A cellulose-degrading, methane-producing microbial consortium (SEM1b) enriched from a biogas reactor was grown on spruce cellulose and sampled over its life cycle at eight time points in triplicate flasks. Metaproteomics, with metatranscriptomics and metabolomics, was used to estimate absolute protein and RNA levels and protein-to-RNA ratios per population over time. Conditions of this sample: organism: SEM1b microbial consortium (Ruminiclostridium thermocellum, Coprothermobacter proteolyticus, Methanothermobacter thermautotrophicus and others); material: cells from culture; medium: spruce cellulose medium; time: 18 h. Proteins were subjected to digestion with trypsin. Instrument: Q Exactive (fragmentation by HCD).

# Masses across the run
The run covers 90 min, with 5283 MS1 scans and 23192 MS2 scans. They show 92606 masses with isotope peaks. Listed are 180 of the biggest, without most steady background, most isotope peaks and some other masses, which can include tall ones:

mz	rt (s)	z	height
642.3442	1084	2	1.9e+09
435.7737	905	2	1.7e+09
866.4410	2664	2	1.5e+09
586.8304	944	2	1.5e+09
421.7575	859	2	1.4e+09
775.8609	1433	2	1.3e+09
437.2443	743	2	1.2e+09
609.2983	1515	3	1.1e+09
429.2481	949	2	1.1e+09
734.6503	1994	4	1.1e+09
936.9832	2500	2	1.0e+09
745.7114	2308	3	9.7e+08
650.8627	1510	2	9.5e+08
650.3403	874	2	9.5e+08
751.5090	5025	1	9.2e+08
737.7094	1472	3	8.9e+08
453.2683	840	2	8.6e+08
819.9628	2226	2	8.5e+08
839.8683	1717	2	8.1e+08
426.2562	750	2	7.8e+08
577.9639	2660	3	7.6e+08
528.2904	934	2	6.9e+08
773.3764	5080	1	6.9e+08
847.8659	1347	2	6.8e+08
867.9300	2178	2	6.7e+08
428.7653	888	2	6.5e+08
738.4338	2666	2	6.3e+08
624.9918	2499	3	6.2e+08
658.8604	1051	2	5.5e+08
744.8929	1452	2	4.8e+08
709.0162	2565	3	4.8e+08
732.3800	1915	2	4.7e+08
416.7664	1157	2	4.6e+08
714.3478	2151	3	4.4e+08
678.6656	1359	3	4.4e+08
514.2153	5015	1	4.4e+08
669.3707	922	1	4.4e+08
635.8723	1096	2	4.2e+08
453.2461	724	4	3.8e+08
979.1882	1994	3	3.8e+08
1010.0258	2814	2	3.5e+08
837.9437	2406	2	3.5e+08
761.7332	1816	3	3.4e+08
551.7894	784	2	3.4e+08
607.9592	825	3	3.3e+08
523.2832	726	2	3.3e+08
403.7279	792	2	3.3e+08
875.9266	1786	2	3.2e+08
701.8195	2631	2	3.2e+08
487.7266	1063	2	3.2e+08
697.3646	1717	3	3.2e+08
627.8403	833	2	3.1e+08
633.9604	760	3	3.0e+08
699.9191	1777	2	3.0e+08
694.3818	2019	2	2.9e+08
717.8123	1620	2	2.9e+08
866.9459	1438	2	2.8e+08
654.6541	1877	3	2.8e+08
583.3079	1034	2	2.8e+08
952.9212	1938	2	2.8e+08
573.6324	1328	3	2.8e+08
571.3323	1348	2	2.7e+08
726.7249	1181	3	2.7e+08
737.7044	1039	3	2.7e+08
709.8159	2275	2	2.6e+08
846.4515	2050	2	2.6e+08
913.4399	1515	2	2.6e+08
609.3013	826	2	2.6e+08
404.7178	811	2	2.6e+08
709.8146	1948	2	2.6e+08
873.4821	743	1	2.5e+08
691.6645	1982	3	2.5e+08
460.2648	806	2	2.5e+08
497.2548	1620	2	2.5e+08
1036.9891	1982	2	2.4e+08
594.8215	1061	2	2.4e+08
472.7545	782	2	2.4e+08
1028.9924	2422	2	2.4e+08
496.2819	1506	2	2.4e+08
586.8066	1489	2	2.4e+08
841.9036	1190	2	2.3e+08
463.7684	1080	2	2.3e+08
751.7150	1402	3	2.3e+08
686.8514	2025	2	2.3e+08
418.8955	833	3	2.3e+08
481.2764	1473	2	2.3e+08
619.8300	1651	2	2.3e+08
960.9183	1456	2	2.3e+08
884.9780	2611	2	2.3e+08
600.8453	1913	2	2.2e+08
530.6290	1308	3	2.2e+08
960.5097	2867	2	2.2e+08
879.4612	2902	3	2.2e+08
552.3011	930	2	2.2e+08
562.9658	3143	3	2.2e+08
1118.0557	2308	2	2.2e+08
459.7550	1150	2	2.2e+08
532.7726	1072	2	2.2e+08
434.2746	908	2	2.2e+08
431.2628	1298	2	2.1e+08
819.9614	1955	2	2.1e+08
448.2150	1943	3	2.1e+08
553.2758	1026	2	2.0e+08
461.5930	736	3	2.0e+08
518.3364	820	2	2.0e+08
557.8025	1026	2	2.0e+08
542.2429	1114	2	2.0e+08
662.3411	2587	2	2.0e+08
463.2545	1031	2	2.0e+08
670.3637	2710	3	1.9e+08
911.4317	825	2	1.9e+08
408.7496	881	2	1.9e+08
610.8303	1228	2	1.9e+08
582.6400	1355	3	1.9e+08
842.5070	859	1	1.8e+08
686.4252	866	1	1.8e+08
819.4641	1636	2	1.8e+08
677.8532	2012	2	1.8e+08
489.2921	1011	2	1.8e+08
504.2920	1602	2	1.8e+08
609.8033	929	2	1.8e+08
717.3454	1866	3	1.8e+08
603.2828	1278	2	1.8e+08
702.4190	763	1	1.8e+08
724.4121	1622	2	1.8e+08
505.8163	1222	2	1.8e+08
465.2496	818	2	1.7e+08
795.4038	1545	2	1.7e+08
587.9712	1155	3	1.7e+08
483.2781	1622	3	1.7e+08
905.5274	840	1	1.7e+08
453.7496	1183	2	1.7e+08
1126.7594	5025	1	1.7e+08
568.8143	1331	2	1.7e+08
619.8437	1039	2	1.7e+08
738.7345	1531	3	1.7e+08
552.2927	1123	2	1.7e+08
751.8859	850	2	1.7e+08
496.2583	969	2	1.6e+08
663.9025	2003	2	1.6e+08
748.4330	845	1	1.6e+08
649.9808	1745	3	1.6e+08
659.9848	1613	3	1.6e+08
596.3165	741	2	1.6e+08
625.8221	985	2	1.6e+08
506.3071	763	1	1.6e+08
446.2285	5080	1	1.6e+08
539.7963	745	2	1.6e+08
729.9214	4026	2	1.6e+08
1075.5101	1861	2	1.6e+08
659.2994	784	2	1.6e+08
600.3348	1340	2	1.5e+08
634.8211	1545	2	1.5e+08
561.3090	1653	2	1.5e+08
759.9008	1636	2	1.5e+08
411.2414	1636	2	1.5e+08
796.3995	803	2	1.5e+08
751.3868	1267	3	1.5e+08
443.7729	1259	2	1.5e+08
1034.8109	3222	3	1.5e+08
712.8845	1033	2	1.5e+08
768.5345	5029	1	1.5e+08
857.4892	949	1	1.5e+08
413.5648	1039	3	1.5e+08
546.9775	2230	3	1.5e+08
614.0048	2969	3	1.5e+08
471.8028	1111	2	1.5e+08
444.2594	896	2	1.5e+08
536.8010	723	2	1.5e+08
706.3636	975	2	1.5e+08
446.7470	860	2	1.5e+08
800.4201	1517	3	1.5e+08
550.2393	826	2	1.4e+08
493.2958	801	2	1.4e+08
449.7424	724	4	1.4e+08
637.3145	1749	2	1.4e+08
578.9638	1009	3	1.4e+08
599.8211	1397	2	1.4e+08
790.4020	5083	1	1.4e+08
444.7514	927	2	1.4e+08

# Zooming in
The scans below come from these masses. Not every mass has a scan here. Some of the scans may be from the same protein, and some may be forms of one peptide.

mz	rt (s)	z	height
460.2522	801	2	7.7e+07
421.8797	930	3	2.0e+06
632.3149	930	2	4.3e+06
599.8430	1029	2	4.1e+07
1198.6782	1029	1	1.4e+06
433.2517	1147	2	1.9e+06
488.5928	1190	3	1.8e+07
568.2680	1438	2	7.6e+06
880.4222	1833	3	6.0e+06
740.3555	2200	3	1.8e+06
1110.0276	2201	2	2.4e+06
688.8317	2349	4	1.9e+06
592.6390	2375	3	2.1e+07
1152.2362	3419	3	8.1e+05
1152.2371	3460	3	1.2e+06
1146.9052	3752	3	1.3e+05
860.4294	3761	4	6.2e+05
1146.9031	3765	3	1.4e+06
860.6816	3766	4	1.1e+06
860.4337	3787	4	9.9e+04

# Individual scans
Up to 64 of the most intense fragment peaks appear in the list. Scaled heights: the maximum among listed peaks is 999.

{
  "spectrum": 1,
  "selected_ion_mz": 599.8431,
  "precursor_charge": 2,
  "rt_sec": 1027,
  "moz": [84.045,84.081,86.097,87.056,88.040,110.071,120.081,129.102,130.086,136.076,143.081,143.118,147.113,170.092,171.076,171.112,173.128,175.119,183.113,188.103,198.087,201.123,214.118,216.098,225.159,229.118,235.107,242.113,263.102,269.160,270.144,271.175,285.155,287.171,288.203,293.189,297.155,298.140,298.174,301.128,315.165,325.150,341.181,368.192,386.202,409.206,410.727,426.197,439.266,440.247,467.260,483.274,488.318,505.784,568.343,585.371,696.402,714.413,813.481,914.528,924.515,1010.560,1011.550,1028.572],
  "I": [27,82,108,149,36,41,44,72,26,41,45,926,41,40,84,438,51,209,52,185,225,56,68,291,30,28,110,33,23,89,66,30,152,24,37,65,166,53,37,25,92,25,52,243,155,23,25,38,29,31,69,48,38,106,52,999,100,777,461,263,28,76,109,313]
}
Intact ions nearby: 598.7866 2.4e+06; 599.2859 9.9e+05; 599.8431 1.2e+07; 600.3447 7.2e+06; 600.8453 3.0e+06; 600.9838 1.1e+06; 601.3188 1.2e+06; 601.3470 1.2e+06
Peak annotations: {"y(1) +R": 175.119, "y(2) +I": 288.203, "y(4) +SL": 488.318, "y(5) +P": 585.371, "y(5)^2": 293.189, "y(6) +E": 714.413, "y(7) +V": 813.481, "y(8) +T": 914.528, "y(9) +N": 1028.572, "b(2) +AV": 171.112, "b(3) +N": 285.155, "b(4) +T": 386.202, "y(2)-NH3": 271.175, "y(5)-NH3": 568.343, "y(6)-H2O": 696.402, "y(9)-H2O": 1010.560, "y(9)-NH3": 1011.550, "y(9)-H2O^2": 505.784, "b(4)-H2O": 368.192, "b(5)-H2O": 467.260, "a(2)": 143.118, "TV-CO internal": 173.128, "TV-H2O internal": 183.113, "NT-CO internal": 188.103, "NT-H2O internal": 198.087, "TV internal": 201.123, "VN internal": 214.118, "NT internal": 216.098, "VE internal": 229.118, "VNT-H2O internal": 297.155, "PSL internal": 298.174, "VNT internal": 315.165, "E-H2O immonium": 84.045, "L/I immonium": 86.097, "N immonium": 87.056}
Match: AVNTVEPSLIR (confidence 99%)
From: Metal-dependent carboxypeptidase (ctaQ, B5Y9R3, Coprothermobacter proteolyticus)

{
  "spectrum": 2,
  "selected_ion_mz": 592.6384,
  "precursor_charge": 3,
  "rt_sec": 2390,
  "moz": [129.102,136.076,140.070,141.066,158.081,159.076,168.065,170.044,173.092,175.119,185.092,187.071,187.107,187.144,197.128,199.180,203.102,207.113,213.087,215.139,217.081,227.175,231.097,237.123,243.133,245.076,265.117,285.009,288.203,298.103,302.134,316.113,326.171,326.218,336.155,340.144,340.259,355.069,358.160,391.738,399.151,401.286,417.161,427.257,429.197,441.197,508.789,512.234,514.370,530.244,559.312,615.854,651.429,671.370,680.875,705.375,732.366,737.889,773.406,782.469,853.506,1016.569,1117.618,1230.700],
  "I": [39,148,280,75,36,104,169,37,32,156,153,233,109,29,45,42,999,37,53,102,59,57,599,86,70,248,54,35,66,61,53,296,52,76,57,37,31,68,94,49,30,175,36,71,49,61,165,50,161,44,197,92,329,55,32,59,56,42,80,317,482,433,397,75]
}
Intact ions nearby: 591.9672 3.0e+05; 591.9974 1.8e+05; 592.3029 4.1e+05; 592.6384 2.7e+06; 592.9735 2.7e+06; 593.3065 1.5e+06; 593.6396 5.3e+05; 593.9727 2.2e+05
Peak annotations: {"y(1) +R": 175.119, "y(2) +I": 288.203, "y(3) +I": 401.286, "y(4) +I": 514.370, "y(5) +H": 651.429, "y(5)^2": 326.218, "y(6) +M": 782.469, "y(6)^2": 391.738, "y(7) +A": 853.506, "y(7)^2": 427.257, "y(8) +Y": 1016.569, "y(8)^2": 508.789, "y(9) +T": 1117.618, "y(9)^2": 559.312, "y(10) +L": 1230.700, "y(10)^2": 615.854, "y(12)^2 +DE": 737.889, "y(13)^2 +A": 773.406, "b(2) +TE": 231.097, "b(3) +A": 302.134, "b(4) +D": 417.161, "y(11)-H2O^2": 671.370, "b(2)-H2O": 213.087, "b(4)-H2O": 399.151, "a(2)": 203.102, "AD-CO internal": 159.076, "AD internal": 187.071, "LT-CO internal": 187.144, "LT-H2O internal": 197.128, "II-CO internal": 199.180, "LT internal": 215.139, "DE-CO internal": 217.081, "II internal": 227.175, "TY-CO internal": 237.123, "EL internal": 243.133, "DE internal": 245.076, "TY internal": 265.117, "EAD-H2O internal": 298.103, "EAD internal": 316.113, "TYA internal": 336.155, "AMH internal": 340.144, "III internal": 340.259, "DEL internal": 358.160, "ADEL internal": 429.197, "Y immonium": 136.076}
Match: TEADELTYAMHIIIR (confidence 99%)
From: Metal-dependent carboxypeptidase (ctaQ, B5Y9R3, Coprothermobacter proteolyticus)

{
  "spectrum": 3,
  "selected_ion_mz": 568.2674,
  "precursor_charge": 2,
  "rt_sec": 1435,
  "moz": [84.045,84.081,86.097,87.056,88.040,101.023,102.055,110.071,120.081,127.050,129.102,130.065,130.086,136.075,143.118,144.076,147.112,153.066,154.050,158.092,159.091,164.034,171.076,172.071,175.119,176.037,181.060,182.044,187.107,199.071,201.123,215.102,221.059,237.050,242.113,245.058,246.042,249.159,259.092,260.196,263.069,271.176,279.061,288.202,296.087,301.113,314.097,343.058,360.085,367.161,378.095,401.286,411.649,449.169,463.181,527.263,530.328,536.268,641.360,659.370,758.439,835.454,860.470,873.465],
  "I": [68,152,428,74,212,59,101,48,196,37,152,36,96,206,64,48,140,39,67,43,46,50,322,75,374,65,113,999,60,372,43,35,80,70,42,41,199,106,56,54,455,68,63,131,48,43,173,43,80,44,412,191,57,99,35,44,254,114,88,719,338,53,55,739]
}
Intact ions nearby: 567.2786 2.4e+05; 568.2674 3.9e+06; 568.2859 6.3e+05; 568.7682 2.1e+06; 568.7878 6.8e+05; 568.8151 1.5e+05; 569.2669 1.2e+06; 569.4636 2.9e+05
Peak annotations: {"y(1) +R": 175.119, "y(2) +L": 288.202, "y(3) +L": 401.286, "y(4) +E": 530.328, "y(5) +E": 659.370, "y(6) +V": 758.439, "y(7) +D": 873.465, "b(2) +DM(ox)": 263.069, "b(3) +D": 378.095, "y(1)-NH3": 158.092, "y(2)-NH3": 271.176, "y(5)-H2O": 641.360, "b(2)-CH4SO": 199.071, "b(2)-H2O": 245.058, "b(3)-CH4SO": 314.097, "b(3)-H2O": 360.085, "a(1)": 88.040, "precursor-CH4SO^2": 536.268, "DV-CO internal": 187.107, "DV internal": 215.102, "EE internal": 259.092, "E-H2O immonium": 84.045, "L/I immonium": 86.097, "E immonium": 102.055}
Match: DM(ox)DVEELLR (confidence 99%)
From: Metal-dependent carboxypeptidase (ctaQ, B5Y9R3, Coprothermobacter proteolyticus)

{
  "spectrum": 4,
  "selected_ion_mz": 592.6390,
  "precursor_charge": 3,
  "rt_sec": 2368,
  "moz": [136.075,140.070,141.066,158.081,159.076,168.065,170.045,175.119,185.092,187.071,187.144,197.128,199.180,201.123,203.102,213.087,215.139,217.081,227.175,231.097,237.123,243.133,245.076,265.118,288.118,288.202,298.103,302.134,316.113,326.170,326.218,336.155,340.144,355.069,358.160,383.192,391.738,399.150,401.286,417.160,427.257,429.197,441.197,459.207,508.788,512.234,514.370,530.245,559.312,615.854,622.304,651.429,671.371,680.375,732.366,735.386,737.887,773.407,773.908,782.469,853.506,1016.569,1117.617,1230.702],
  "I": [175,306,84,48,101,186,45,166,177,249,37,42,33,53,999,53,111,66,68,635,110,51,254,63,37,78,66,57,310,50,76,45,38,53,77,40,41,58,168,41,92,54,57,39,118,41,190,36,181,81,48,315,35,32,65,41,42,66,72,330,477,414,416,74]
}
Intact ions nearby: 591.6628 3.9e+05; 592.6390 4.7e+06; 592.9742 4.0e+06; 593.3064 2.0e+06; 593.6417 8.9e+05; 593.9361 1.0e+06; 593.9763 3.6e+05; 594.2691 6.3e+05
Same precursor as scan 2 and at about the same time. Shared peaks include scan 2's y(8), y(8)^2, y(9), y(9)^2, y(10), y(10)^2, y(12)^2 and y(13)^2.
Peak annotations: {"y(1) +R": 175.119, "y(2) +I": 288.202, "y(3) +I": 401.286, "y(4) +I": 514.370, "y(5) +H": 651.429, "y(5)^2": 326.218, "y(6) +M": 782.469, "y(6)^2": 391.738, "y(7) +A": 853.506, "y(7)^2": 427.257, "y(8) +Y": 1016.569, "y(8)^2": 508.788, "y(9) +T": 1117.617, "y(9)^2": 559.312, "y(10) +L": 1230.702, "y(10)^2": 615.854, "y(11)^2 +E": 680.375, "y(12)^2 +D": 737.887, "y(13)^2 +A": 773.407, "b(2) +TE": 231.097, "b(3) +A": 302.134, "b(4) +D": 417.160, "y(11)-H2O^2": 671.371, "b(2)-H2O": 213.087, "b(4)-H2O": 399.150, "a(2)": 203.102, "AD-CO internal": 159.076, "AD internal": 187.071, "LT-CO internal": 187.144, "LT-H2O internal": 197.128, "II-CO internal": 199.180, "LT internal": 215.139, "DE-CO internal": 217.081, "II internal": 227.175, "TY-CO internal": 237.123, "EL internal": 243.133, "DE internal": 245.076, "TY internal": 265.118, "EAD-H2O internal": 298.103, "EAD internal": 316.113, "TYA internal": 336.155, "AMH internal": 340.144, "DEL internal": 358.160, "ADEL internal": 429.197, "DELT internal": 459.207, "Y immonium": 136.075, "y(13)^2+i": 773.908}
Match: TEADELTYAMHIIIR (confidence 99%)
From: Metal-dependent carboxypeptidase (ctaQ, B5Y9R3, Coprothermobacter proteolyticus)

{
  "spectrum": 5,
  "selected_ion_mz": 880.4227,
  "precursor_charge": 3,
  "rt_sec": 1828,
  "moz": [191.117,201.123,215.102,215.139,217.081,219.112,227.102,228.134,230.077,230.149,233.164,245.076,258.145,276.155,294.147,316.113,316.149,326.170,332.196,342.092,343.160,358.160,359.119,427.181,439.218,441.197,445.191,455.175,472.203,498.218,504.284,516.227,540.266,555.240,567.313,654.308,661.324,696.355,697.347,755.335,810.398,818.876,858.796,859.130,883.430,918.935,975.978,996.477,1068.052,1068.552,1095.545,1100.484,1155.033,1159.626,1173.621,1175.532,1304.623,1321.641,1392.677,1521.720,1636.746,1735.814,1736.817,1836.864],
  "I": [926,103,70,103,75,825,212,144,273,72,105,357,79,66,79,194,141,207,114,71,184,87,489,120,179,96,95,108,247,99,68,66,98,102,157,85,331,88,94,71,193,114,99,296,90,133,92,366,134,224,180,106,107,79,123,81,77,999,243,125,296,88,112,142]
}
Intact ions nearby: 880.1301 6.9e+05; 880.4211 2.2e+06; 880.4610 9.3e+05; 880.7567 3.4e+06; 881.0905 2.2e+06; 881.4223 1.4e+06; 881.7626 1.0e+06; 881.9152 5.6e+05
Peak annotations: {"y(2) +EK": 276.155, "y(3) +Y": 439.218, "y(4) +K": 567.313, "y(5) +E": 696.355, "y(6) +N": 810.398, "y(7) +W": 996.477, "y(8) +V": 1095.545, "y(10) +PE": 1321.641, "y(10)^2": 661.324, "y(11) +A": 1392.677, "y(12) +E": 1521.720, "y(13) +D": 1636.746, "y(13)^2": 818.876, "y(14) +V": 1735.814, "y(15) +T": 1836.864, "y(15)^2": 918.935, "b(2) +AF": 219.112, "b(3) +I": 332.196, "y(2)-H2O": 258.145, "y(10)-NH3": 1304.623, "a(2)": 191.117, "TV internal": 201.123, "VD internal": 215.102, "IT internal": 215.139, "DE-CO internal": 217.081, "PE internal": 227.102, "IN internal": 228.134, "ND internal": 230.077, "DE internal": 245.076, "DEA internal": 316.113, "TVD internal": 316.149, "PEV internal": 326.170, "IND internal": 343.160, "DEI internal": 358.160, "NDE internal": 359.119, "EAPE internal": 427.181, "TVDE internal": 445.191, "INDE internal": 472.203, "PEVWNE internal": 755.335, "y(14)+i": 1736.817}
Match: AFINDEITVDEAPEVWNEKYEK (confidence 99%)
From: Metal-dependent carboxypeptidase (ctaQ, B5Y9R3, Coprothermobacter proteolyticus)

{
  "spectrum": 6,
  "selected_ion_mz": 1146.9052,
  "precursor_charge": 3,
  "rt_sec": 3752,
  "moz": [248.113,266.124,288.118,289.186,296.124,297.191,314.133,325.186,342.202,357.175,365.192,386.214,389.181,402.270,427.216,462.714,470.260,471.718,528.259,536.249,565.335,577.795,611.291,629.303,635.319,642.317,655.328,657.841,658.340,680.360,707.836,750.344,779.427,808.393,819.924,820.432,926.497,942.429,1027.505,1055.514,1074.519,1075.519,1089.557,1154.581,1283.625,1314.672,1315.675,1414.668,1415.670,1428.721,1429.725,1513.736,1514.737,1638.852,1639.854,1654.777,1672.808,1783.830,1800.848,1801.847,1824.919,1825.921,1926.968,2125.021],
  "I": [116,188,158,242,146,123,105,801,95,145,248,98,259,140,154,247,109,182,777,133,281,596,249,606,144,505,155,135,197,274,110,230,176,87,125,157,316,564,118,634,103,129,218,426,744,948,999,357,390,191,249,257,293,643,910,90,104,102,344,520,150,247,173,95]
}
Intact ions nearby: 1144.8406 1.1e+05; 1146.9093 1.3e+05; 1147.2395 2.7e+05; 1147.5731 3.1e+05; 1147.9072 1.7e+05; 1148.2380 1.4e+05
Peak annotations: {"y(3) +AAK": 289.186, "y(4) +L": 402.270, "y(5) +Y": 565.335, "y(6) +D": 680.360, "y(7) +V": 779.427, "y(8) +F": 926.497, "y(9) +Y": 1089.557, "y(11) +PQ": 1314.672, "y(11)^2": 657.841, "y(12) +N": 1428.721, "y(14) +PL": 1638.852, "y(14)^2": 819.924, "y(16) +GE": 1824.919, "b(3) +HGA": 266.124, "b(4) +V": 365.192, "b(5) +Y": 528.259, "b(6) +T": 629.303, "b(9) +PSE": 942.429, "b(9)^2": 471.718, "b(10) +L": 1055.514, "b(11) +V": 1154.581, "b(11)^2": 577.795, "b(12) +E": 1283.625, "b(12)^2": 642.317, "b(13) +M": 1414.668, "b(13)^2": 707.836, "b(14) +V": 1513.736, "b(17) +TGE": 1800.848, "b(20) +PLN": 2125.021, "b(3)-H2O": 248.113, "b(6)-H2O": 611.291, "b(9)-H2O^2": 462.714, "TGE internal": 288.118, "PSE-H2O internal": 296.124, "PSE internal": 314.133, "PLN internal": 325.186, "ELV internal": 342.202, "PQY internal": 389.181, "PSEL internal": 427.216, "PQYF internal": 536.249, "PQYFV internal": 635.319, "PSELVE internal": 655.328, "PQYFVD internal": 750.344, "y(11)^2+i": 658.340, "y(14)^2+i": 820.432, "y(11)+i": 1315.675, "b(13)+i": 1415.670, "y(12)+i": 1429.725, "b(14)+i": 1514.737, "y(14)+i": 1639.854, "b(17)+i": 1801.847, "y(16)+i": 1825.921}
Match: HGAVYTPSELVEMVTGEPLNPQYFVDYLAAK (confidence 99%)
From: Metal-dependent carboxypeptidase (ctaQ, B5Y9R3, Coprothermobacter proteolyticus)

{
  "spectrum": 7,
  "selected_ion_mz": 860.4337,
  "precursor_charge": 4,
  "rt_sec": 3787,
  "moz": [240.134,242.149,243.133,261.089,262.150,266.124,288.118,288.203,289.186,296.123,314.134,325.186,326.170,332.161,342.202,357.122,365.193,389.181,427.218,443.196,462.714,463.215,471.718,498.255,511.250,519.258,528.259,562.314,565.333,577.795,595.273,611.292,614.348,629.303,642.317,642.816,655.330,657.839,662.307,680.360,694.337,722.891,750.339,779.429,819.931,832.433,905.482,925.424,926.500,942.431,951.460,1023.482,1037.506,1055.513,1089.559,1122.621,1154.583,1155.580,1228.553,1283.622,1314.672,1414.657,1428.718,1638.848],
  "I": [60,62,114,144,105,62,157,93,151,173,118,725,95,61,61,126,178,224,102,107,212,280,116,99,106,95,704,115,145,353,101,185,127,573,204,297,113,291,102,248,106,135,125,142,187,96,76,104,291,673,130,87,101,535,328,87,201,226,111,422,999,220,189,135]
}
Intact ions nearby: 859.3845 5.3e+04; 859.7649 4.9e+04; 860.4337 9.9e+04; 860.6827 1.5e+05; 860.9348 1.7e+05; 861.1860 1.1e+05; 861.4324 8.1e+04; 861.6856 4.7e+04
Same neutral mass as scan 6, in a different charge state. The peaks in common include scan 6's y(7), y(8), y(9), y(11), y(11)^2, y(12), y(14) and y(14)^2.
Peak annotations: {"y(3) +AAK": 289.186, "y(5) +YL": 565.333, "y(6) +D": 680.360, "y(7) +V": 779.429, "y(8) +F": 926.500, "y(9) +Y": 1089.559, "y(11) +PQ": 1314.672, "y(11)^2": 657.839, "y(12) +N": 1428.718, "y(14) +PL": 1638.848, "y(14)^2": 819.931, "b(3) +HGA": 266.124, "b(4) +V": 365.193, "b(5) +Y": 528.259, "b(6) +T": 629.303, "b(9) +PSE": 942.431, "b(9)^2": 471.718, "b(10) +L": 1055.513, "b(11) +V": 1154.583, "b(11)^2": 577.795, "b(12) +E": 1283.622, "b(12)^2": 642.317, "b(13) +M": 1414.657, "b(6)-H2O": 611.292, "b(9)-H2O^2": 462.714, "b(10)-H2O": 1037.506, "b(10)-H2O^2": 519.258, "EL internal": 243.133, "EM internal": 261.089, "TGE internal": 288.118, "PSE-H2O internal": 296.123, "PSE internal": 314.134, "PLN internal": 325.186, "MVT internal": 332.161, "ELV internal": 342.202, "PQY internal": 389.181, "PSEL internal": 427.218, "DYLA internal": 463.215, "PSELVE internal": 655.330, "b(12)^2+i": 642.816, "b(11)+i": 1155.580}
Match: HGAVYTPSELVEMVTGEPLNPQYFVDYLAAK (confidence 90%)
From: Metal-dependent carboxypeptidase (ctaQ, B5Y9R3, Coprothermobacter proteolyticus)

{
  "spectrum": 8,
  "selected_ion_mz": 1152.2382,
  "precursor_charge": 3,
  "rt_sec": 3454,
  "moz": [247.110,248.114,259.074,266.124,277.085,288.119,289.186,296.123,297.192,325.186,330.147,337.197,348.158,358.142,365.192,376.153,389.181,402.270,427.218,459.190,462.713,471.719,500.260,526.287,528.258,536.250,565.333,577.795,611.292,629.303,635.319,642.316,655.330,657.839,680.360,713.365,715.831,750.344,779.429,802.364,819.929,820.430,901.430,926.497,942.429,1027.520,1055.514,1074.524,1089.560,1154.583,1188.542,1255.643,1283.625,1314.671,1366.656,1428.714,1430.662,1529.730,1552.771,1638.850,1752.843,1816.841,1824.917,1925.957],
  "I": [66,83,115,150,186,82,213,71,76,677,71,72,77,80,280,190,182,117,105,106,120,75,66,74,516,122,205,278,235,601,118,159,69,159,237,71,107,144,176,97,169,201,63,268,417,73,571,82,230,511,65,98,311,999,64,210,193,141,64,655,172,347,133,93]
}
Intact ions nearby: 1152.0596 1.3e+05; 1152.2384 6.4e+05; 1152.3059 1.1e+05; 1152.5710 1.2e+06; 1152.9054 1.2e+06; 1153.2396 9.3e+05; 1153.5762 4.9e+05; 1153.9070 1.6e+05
Compared with scan 7, the neutral mass is about 15.99 Da heavier. Shared peaks include scan 7's y(7), y(8), y(9), y(11), y(11)^2, y(12), y(14) and y(14)^2. Moved by the same mass: scan 7's b(13) to 1430.662.
Peak annotations: {"y(3) +AAK": 289.186, "y(4) +L": 402.270, "y(5) +Y": 565.333, "y(6) +D": 680.360, "y(7) +V": 779.429, "y(8) +F": 926.497, "y(9) +Y": 1089.560, "y(11) +PQ": 1314.671, "y(11)^2": 657.839, "y(12) +N": 1428.714, "y(14) +PL": 1638.850, "y(14)^2": 819.929, "y(16) +GE": 1824.917, "y(17) +T": 1925.957, "b(3) +HGA": 266.124, "b(4) +V": 365.192, "b(5) +Y": 528.258, "b(6) +T": 629.303, "b(9) +PSE": 942.429, "b(9)^2": 471.719, "b(10) +L": 1055.514, "b(11) +V": 1154.583, "b(11)^2": 577.795, "b(12) +E": 1283.625, "b(12)^2": 642.316, "b(13) +M(ox)": 1430.662, "b(13)^2": 715.831, "b(14) +V": 1529.730, "b(17) +TGE": 1816.841, "b(3)-H2O": 248.114, "b(6)-H2O": 611.292, "b(9)-H2O^2": 462.713, "b(13)-CH4SO": 1366.656, "b(17)-CH4SO": 1752.843, "a(4)": 337.197, "a(5)": 500.260, "a(10)": 1027.520, "M(ox)V internal": 247.110, "EM(ox)-H2O internal": 259.074, "EM(ox) internal": 277.085, "TGE internal": 288.119, "PLN internal": 325.186, "M(ox)VT-H2O internal": 330.147, "M(ox)VT internal": 348.158, "VEM(ox)-H2O internal": 358.142, "VEM(ox) internal": 376.153, "PQY internal": 389.181, "PSEL internal": 427.218, "PSELV internal": 526.287, "PQYF internal": 536.250, "PQYFV internal": 635.319, "PSELVE internal": 655.330, "PLNPQY internal": 713.365, "PQYFVD internal": 750.344, "y(14)^2+i": 820.430}
Match: HGAVYTPSELVEM(ox)VTGEPLNPQYFVDYLAAK (confidence 99%)
From: Metal-dependent carboxypeptidase (ctaQ, B5Y9R3, Coprothermobacter proteolyticus)

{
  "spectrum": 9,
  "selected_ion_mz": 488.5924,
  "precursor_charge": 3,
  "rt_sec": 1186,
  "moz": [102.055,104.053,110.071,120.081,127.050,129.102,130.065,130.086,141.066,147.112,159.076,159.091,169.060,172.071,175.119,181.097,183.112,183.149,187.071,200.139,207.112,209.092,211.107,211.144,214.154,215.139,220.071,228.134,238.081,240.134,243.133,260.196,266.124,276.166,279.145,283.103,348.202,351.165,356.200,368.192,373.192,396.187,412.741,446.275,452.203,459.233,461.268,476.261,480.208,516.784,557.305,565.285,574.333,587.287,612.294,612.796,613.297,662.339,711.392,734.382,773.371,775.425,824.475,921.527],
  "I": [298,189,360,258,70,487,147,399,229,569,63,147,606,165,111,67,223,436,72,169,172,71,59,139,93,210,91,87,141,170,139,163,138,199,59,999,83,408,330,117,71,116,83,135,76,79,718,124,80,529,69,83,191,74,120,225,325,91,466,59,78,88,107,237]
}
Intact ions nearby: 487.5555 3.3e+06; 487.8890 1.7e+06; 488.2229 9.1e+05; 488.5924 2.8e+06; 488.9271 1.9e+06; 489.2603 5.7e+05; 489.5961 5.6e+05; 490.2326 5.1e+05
Peak annotations: {"y(1) +K": 147.112, "y(2) +L": 260.196, "y(3) +W": 446.275, "y(4) +Q": 574.333, "y(5) +H": 711.392, "y(5)^2": 356.200, "y(6) +I": 824.475, "y(6)^2": 412.741, "y(7) +P": 921.527, "y(7)^2": 461.268, "b(2) +EG": 187.071, "y(1)-H2O": 129.102, "y(1)-NH3": 130.086, "y(4)-NH3": 557.305, "y(8)-H2O^2": 516.784, "b(2)-H2O": 169.060, "b(3)-H2O": 283.103, "b(4)-H2O": 396.187, "a(1)": 102.055, "a(2)": 159.076, "GN internal": 172.071, "PI-CO internal": 183.149, "NL-CO internal": 200.139, "PI internal": 211.144, "LE-CO internal": 215.139, "NL internal": 228.134, "LE internal": 243.133, "HQ internal": 266.124, "PIH internal": 348.202, "HQW internal": 452.203, "PIHQ internal": 476.261, "IHQW internal": 565.285, "PIHQW internal": 662.339, "PIHQWL internal": 775.425, "H immonium": 110.071, "W immonium": 159.091}
Match: EGNLEPIHQWLK (confidence 99%)
From: Metal-dependent carboxypeptidase (ctaQ, B5Y9R3, Coprothermobacter proteolyticus)

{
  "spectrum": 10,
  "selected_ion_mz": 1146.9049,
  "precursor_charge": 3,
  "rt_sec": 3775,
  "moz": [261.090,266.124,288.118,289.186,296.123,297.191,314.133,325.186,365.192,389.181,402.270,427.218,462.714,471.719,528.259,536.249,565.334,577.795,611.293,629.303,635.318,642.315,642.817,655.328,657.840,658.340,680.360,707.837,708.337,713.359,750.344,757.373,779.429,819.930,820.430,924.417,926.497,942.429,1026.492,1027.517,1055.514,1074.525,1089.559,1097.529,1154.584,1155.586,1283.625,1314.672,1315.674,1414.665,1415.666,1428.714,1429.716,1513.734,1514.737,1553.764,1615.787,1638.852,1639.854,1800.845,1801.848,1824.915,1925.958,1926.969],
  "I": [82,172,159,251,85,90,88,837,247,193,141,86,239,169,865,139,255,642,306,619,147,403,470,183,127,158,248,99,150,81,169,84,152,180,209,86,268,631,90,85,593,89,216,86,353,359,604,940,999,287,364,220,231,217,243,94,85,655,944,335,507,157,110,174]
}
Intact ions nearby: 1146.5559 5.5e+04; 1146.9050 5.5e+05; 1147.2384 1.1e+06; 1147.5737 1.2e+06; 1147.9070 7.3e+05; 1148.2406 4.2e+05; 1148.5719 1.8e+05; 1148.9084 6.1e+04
The same precursor as scan 6 and at about the same time. Recurring here: that scan's y(8), y(9), y(11), y(11)^2, y(12), y(14), y(14)^2 and y(16).
Peak annotations: {"y(3) +AAK": 289.186, "y(4) +L": 402.270, "y(5) +Y": 565.334, "y(6) +D": 680.360, "y(7) +V": 779.429, "y(8) +F": 926.497, "y(9) +Y": 1089.559, "y(11) +PQ": 1314.672, "y(11)^2": 657.840, "y(12) +N": 1428.714, "y(14) +PL": 1638.852, "y(14)^2": 819.930, "y(16) +GE": 1824.915, "y(17) +T": 1925.958, "b(3) +HGA": 266.124, "b(4) +V": 365.192, "b(5) +Y": 528.259, "b(6) +T": 629.303, "b(9) +PSE": 942.429, "b(9)^2": 471.719, "b(10) +L": 1055.514, "b(11) +V": 1154.584, "b(11)^2": 577.795, "b(12) +E": 1283.625, "b(12)^2": 642.315, "b(13) +M": 1414.665, "b(13)^2": 707.837, "b(14) +V": 1513.734, "b(14)^2": 757.373, "b(17) +TGE": 1800.845, "b(6)-H2O": 611.293, "b(9)-H2O": 924.417, "b(9)-H2O^2": 462.714, "a(10)": 1027.517, "EM internal": 261.090, "TGE internal": 288.118, "PSE-H2O internal": 296.123, "PSE internal": 314.133, "PLN internal": 325.186, "PQY internal": 389.181, "PSEL internal": 427.218, "PQYF internal": 536.249, "PQYFV internal": 635.318, "PSELVE internal": 655.328, "PLNPQY internal": 713.359, "PQYFVD internal": 750.344, "b(12)^2+i": 642.817, "y(11)^2+i": 658.340, "b(13)^2+i": 708.337, "y(14)^2+i": 820.430, "b(11)+i": 1155.586, "y(11)+i": 1315.674, "b(13)+i": 1415.666, "y(12)+i": 1429.716, "b(14)+i": 1514.737, "y(14)+i": 1639.854, "b(17)+i": 1801.848, "y(17)+i": 1926.969}
Match: HGAVYTPSELVEMVTGEPLNPQYFVDYLAAK (confidence 99%)
From: Metal-dependent carboxypeptidase (ctaQ, B5Y9R3, Coprothermobacter proteolyticus)

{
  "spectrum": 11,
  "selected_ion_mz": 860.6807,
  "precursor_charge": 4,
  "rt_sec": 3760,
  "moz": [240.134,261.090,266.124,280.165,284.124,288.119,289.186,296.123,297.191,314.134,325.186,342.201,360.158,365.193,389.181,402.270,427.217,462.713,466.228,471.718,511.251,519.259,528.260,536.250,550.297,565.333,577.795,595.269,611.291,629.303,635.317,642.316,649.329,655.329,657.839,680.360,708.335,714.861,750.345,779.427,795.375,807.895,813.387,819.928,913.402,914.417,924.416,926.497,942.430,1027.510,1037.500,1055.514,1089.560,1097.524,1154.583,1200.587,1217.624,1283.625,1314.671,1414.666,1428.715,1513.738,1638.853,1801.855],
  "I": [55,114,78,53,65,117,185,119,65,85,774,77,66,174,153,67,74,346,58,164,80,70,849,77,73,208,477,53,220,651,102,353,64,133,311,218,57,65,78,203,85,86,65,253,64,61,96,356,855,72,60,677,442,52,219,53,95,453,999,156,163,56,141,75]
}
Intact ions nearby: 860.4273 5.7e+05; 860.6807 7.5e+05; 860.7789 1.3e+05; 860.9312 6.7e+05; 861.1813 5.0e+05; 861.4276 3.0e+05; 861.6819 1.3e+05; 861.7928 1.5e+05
Peak annotations: {"y(3) +AAK": 289.186, "y(4) +L": 402.270, "y(5) +Y": 565.333, "y(6) +D": 680.360, "y(7) +V": 779.427, "y(8) +F": 926.497, "y(9) +Y": 1089.560, "y(10) +Q": 1217.624, "y(11) +P": 1314.671, "y(11)^2": 657.839, "y(12) +N": 1428.715, "y(12)^2": 714.861, "y(14) +PL": 1638.853, "y(14)^2": 819.928, "b(3) +HGA": 266.124, "b(4) +V": 365.193, "b(5) +Y": 528.260, "b(6) +T": 629.303, "b(8) +PS": 813.387, "b(9) +E": 942.430, "b(9)^2": 471.718, "b(10) +L": 1055.514, "b(11) +V": 1154.583, "b(11)^2": 577.795, "b(12) +E": 1283.625, "b(12)^2": 642.316, "b(13) +M": 1414.666, "b(14) +V": 1513.738, "b(15)^2 +T": 807.895, "y(10)-NH3": 1200.587, "y(11)-NH3^2": 649.329, "b(6)-H2O": 611.291, "b(8)-H2O": 795.375, "b(9)-H2O": 924.416, "b(9)-H2O^2": 462.713, "b(10)-H2O": 1037.500, "b(10)-H2O^2": 519.259, "EM internal": 261.090, "GEP internal": 284.124, "TGE internal": 288.119, "PSE-H2O internal": 296.123, "PSE internal": 314.134, "PLN internal": 325.186, "ELV internal": 342.201, "VEM internal": 360.158, "PQY internal": 389.181, "PSEL internal": 427.217, "PQYF internal": 536.250, "PLNPQ internal": 550.297, "PQYFV internal": 635.317, "PSELVE internal": 655.329, "PQYFVD internal": 750.345}
Match: HGAVYTPSELVEMVTGEPLNPQYFVDYLAAK picked at isotope +1 (confidence 99%)
From: Metal-dependent carboxypeptidase (ctaQ, B5Y9R3, Coprothermobacter proteolyticus)

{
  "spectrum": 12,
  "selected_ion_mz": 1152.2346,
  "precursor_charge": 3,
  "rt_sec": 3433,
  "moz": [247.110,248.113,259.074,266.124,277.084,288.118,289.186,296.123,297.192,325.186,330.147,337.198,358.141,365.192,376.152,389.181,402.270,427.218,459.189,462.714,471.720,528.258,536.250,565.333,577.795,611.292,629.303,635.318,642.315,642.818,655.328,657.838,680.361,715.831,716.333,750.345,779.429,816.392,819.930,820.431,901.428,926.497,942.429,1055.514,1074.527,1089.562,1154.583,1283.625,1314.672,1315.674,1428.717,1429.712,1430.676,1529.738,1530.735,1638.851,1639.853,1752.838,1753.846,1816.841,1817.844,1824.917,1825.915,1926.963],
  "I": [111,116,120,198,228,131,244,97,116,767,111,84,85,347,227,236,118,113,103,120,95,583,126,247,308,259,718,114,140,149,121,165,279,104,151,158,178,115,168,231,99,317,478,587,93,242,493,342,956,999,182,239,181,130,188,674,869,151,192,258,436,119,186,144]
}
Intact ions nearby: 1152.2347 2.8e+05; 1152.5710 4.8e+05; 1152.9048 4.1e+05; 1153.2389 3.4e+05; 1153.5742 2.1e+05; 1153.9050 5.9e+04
The same precursor as scan 8 and at about the same time. Recurring here: that scan's y(8), y(9), y(11), y(11)^2, y(12), y(14), y(14)^2 and y(16).
Peak annotations: {"y(3) +AAK": 289.186, "y(4) +L": 402.270, "y(5) +Y": 565.333, "y(6) +D": 680.361, "y(7) +V": 779.429, "y(8) +F": 926.497, "y(9) +Y": 1089.562, "y(11) +PQ": 1314.672, "y(11)^2": 657.838, "y(12) +N": 1428.717, "y(14) +PL": 1638.851, "y(14)^2": 819.930, "y(16) +GE": 1824.917, "b(3) +HGA": 266.124, "b(4) +V": 365.192, "b(5) +Y": 528.258, "b(6) +T": 629.303, "b(9) +PSE": 942.429, "b(9)^2": 471.720, "b(10) +L": 1055.514, "b(11) +V": 1154.583, "b(11)^2": 577.795, "b(12) +E": 1283.625, "b(12)^2": 642.315, "b(13)^2 +M(ox)": 715.831, "b(14) +V": 1529.738, "b(17) +TGE": 1816.841, "b(3)-H2O": 248.113, "b(6)-H2O": 611.292, "b(9)-H2O^2": 462.714, "b(17)-CH4SO": 1752.838, "a(4)": 337.198, "M(ox)V internal": 247.110, "EM(ox)-H2O internal": 259.074, "EM(ox) internal": 277.084, "TGE internal": 288.118, "PLN internal": 325.186, "VEM(ox)-H2O internal": 358.141, "VEM(ox) internal": 376.152, "PQY internal": 389.181, "PSEL internal": 427.218, "PQYF internal": 536.250, "PQYFV internal": 635.318, "PSELVE internal": 655.328, "PQYFVD internal": 750.345, "b(12)^2+i": 642.818, "b(13)^2+i": 716.333, "y(14)^2+i": 820.431, "y(11)+i": 1315.674, "y(12)+i": 1429.712, "b(14)+i": 1530.735, "y(14)+i": 1639.853, "b(17)-CH4SO+i": 1753.846, "b(17)+i": 1817.844, "y(16)+i": 1825.915}
Match: HGAVYTPSELVEM(ox)VTGEPLNPQYFVDYLAAK (confidence 99%)
From: Metal-dependent carboxypeptidase (ctaQ, B5Y9R3, Coprothermobacter proteolyticus)

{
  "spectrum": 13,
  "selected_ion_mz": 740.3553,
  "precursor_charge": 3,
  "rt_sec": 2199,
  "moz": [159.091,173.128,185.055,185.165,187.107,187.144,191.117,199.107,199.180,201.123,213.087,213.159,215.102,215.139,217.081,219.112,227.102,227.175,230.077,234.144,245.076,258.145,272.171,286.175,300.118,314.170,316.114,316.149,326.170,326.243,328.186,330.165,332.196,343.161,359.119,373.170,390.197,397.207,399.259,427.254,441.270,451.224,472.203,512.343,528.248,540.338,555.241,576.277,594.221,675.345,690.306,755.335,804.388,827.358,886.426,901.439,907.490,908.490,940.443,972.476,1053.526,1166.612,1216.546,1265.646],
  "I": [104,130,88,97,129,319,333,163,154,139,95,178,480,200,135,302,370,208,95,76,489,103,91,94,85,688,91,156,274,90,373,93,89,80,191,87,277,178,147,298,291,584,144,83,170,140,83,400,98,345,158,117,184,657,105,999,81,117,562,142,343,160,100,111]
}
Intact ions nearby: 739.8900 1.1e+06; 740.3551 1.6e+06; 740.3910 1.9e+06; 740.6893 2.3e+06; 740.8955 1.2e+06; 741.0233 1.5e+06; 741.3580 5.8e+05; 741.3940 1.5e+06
Relative to scan 5, the neutral mass is about 420.20 Da lighter. Shared peaks include scan 5's b(2) and b(3). Moved by the same mass, divided by the ion's charge: scan 5's y(6) to 390.197 (y(3) here), y(7) to 576.277 (y(4) here), y(8) to 675.345 (y(5) here), y(10) to 901.439 (y(7) here), y(10)^2 to 451.224 (y(7)^2 here).
Peak annotations: {"y(3) +NEK": 390.197, "y(4) +W": 576.277, "y(5) +V": 675.345, "y(6) +E": 804.388, "y(7) +P": 901.439, "y(7)^2": 451.224, "y(8) +A": 972.476, "y(10) +DE": 1216.546, "b(2) +AF": 219.112, "b(3) +I": 332.196, "b(6) +NDE": 690.306, "y(2)-H2O": 258.145, "y(3)-NH3": 373.170, "b(8)-H2O": 886.426, "a(2)": 191.117, "DEA internal": 316.114, "TVD internal": 316.149, "PEV internal": 326.170, "IND internal": 343.161, "NDE internal": 359.119, "INDE internal": 472.203, "PEVWNE internal": 755.335, "W immonium": 159.091}
Match: AFINDEITVDEAPEVWNEK (confidence 99%)
From: Metal-dependent carboxypeptidase (ctaQ, B5Y9R3, Coprothermobacter proteolyticus)
Likely also present: VDVLLISPDMYSK [z=2] - b(2) 215.102, y(2) 234.144, b(3) 314.170, y(3) 397.207, b(4) 427.254, y(4) 528.248, b(5) 540.338, y(7) 827.358, y(8) 940.443, y(9) 1053.526, y(10) 1166.612

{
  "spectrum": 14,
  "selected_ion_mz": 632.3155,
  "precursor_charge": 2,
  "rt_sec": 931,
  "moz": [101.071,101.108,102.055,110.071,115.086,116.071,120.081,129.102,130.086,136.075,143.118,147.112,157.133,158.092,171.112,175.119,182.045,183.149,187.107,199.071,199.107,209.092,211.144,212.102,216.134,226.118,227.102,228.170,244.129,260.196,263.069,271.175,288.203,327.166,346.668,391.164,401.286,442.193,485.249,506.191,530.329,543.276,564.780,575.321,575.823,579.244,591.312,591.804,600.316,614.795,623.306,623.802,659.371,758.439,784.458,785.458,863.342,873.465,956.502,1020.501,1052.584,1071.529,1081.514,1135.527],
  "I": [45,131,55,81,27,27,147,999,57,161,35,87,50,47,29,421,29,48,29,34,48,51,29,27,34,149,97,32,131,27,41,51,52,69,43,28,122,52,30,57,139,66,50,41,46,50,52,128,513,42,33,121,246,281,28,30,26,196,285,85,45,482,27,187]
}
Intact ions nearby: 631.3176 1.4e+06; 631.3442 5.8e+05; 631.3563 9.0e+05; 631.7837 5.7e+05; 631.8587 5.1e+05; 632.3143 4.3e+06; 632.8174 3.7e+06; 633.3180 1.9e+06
Compared with scan 3, the neutral mass is about 128.10 Da heavier. The peaks in common include scan 3's y(1), y(2), y(3), y(4), y(5), y(6) and y(7). Shifted by that mass: that scan's b(2) to 391.164 (b(3) here), b(3) to 506.191 (b(4) here).
Peak annotations: {"y(1) +R": 175.119, "y(2) +L": 288.203, "y(3) +L": 401.286, "y(4) +E": 530.329, "y(5) +E": 659.371, "y(6) +V": 758.439, "y(7) +D": 873.465, "y(8) +M(ox)": 1020.501, "y(9) +D": 1135.527, "b(2) +KD": 244.129, "b(3) +M(ox)": 391.164, "b(4) +D": 506.191, "b(7) +VEE": 863.342, "y(1)-NH3": 158.092, "y(2)-NH3": 271.175, "y(8)-CH4SO": 956.502, "y(9)-CH4SO": 1071.529, "b(2)-H2O": 226.118, "b(2)-NH3": 227.102, "b(3)-CH4SO": 327.166, "b(4)-CH4SO": 442.193, "a(1)": 101.108, "a(2)": 216.134, "precursor-CH4SO^2": 600.316, "precursor-H2O^2": 623.306, "precursor-NH3^2": 623.802, "E immonium": 102.055}
Match: KDM(ox)DVEELLR (confidence 99%)
From: Metal-dependent carboxypeptidase (ctaQ, B5Y9R3, Coprothermobacter proteolyticus)

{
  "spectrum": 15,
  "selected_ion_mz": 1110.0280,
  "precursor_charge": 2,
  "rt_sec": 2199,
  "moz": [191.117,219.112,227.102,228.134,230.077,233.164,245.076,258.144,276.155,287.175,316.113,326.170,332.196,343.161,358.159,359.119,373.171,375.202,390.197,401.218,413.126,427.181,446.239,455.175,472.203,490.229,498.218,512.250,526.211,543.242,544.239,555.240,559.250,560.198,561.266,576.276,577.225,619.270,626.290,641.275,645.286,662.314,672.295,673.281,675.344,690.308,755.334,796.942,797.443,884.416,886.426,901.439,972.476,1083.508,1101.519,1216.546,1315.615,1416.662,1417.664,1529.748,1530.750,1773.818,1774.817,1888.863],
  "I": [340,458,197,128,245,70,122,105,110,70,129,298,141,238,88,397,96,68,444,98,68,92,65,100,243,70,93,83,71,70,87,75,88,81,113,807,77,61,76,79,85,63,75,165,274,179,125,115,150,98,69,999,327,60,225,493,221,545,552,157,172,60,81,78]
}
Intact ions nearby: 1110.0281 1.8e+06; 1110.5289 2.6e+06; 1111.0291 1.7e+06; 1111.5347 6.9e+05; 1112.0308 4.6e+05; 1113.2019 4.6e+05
Same neutral mass as scan 13, in a different charge state and at about the same time. Shared peaks include that scan's b(3), b(6), y(3), y(4), y(5), y(7), y(8) and y(10).
Peak annotations: {"y(2) +EK": 276.155, "y(3) +N": 390.197, "y(4) +W": 576.276, "y(5) +V": 675.344, "y(7) +PE": 901.439, "y(8) +A": 972.476, "y(9) +E": 1101.519, "y(10) +D": 1216.546, "y(11) +V": 1315.615, "y(12) +T": 1416.662, "y(13) +I": 1529.748, "y(15) +DE": 1773.818, "b(2) +AF": 219.112, "b(3) +I": 332.196, "b(4) +N": 446.239, "b(5) +D": 561.266, "b(6) +E": 690.308, "y(2)-H2O": 258.144, "y(3)-NH3": 373.171, "y(4)-NH3": 559.250, "y(7)-NH3": 884.416, "y(9)-H2O": 1083.508, "b(5)-NH3": 544.239, "b(6)-H2O": 672.295, "b(6)-NH3": 673.281, "b(8)-H2O": 886.426, "a(2)": 191.117, "a(6)": 662.314, "PE internal": 227.102, "IN internal": 228.134, "ND internal": 230.077, "DE internal": 245.076, "DEA internal": 316.113, "PEV internal": 326.170, "IND internal": 343.161, "DEI internal": 358.159, "NDE internal": 359.119, "FIN internal": 375.202, "EAPE internal": 427.181, "INDE internal": 472.203, "FIND internal": 490.229, "PEVW internal": 512.250, "PEVWN internal": 626.290, "PEVWNE internal": 755.334, "y(12)+i": 1417.664, "y(13)+i": 1530.750, "y(15)+i": 1774.817}
Match: AFINDEITVDEAPEVWNEK (confidence 99%)
From: Metal-dependent carboxypeptidase (ctaQ, B5Y9R3, Coprothermobacter proteolyticus)

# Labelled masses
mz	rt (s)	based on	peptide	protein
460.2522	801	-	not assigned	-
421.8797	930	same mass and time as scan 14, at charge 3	KDM(ox)DVEELLR	ctaQ
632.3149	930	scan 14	KDM(ox)DVEELLR	ctaQ
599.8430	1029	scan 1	AVNTVEPSLIR	ctaQ
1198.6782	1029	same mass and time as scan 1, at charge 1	AVNTVEPSLIR	ctaQ
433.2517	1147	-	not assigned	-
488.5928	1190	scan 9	EGNLEPIHQWLK	ctaQ
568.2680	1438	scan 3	DM(ox)DVEELLR	ctaQ
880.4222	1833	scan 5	AFINDEITVDEAPEVWNEKYEK	ctaQ
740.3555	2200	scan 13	AFINDEITVDEAPEVWNEK	ctaQ
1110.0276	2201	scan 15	AFINDEITVDEAPEVWNEK	ctaQ
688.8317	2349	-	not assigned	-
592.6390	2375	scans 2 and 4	TEADELTYAMHIIIR	ctaQ
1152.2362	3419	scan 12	HGAVYTPSELVEM(ox)VTGEPLNPQYFVDYLAAK	ctaQ
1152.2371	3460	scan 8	HGAVYTPSELVEM(ox)VTGEPLNPQYFVDYLAAK	ctaQ
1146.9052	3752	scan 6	HGAVYTPSELVEMVTGEPLNPQYFVDYLAAK	ctaQ
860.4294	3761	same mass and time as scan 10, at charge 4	HGAVYTPSELVEMVTGEPLNPQYFVDYLAAK	ctaQ
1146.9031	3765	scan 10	HGAVYTPSELVEMVTGEPLNPQYFVDYLAAK	ctaQ
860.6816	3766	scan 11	HGAVYTPSELVEMVTGEPLNPQYFVDYLAAK picked at isotope +1	ctaQ
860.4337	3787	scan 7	HGAVYTPSELVEMVTGEPLNPQYFVDYLAAK	ctaQ

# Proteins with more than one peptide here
- Scans 1, 2, 3, 4, 5, 6, 7, 8, 9, 10, 11, 12, 13, 14 and 15: 8 peptides of Metal-dependent carboxypeptidase (ctaQ, B5Y9R3, Coprothermobacter proteolyticus). These scans cover residues 330-355, 361-382, 428-449 and 455-485 of its 493 residues.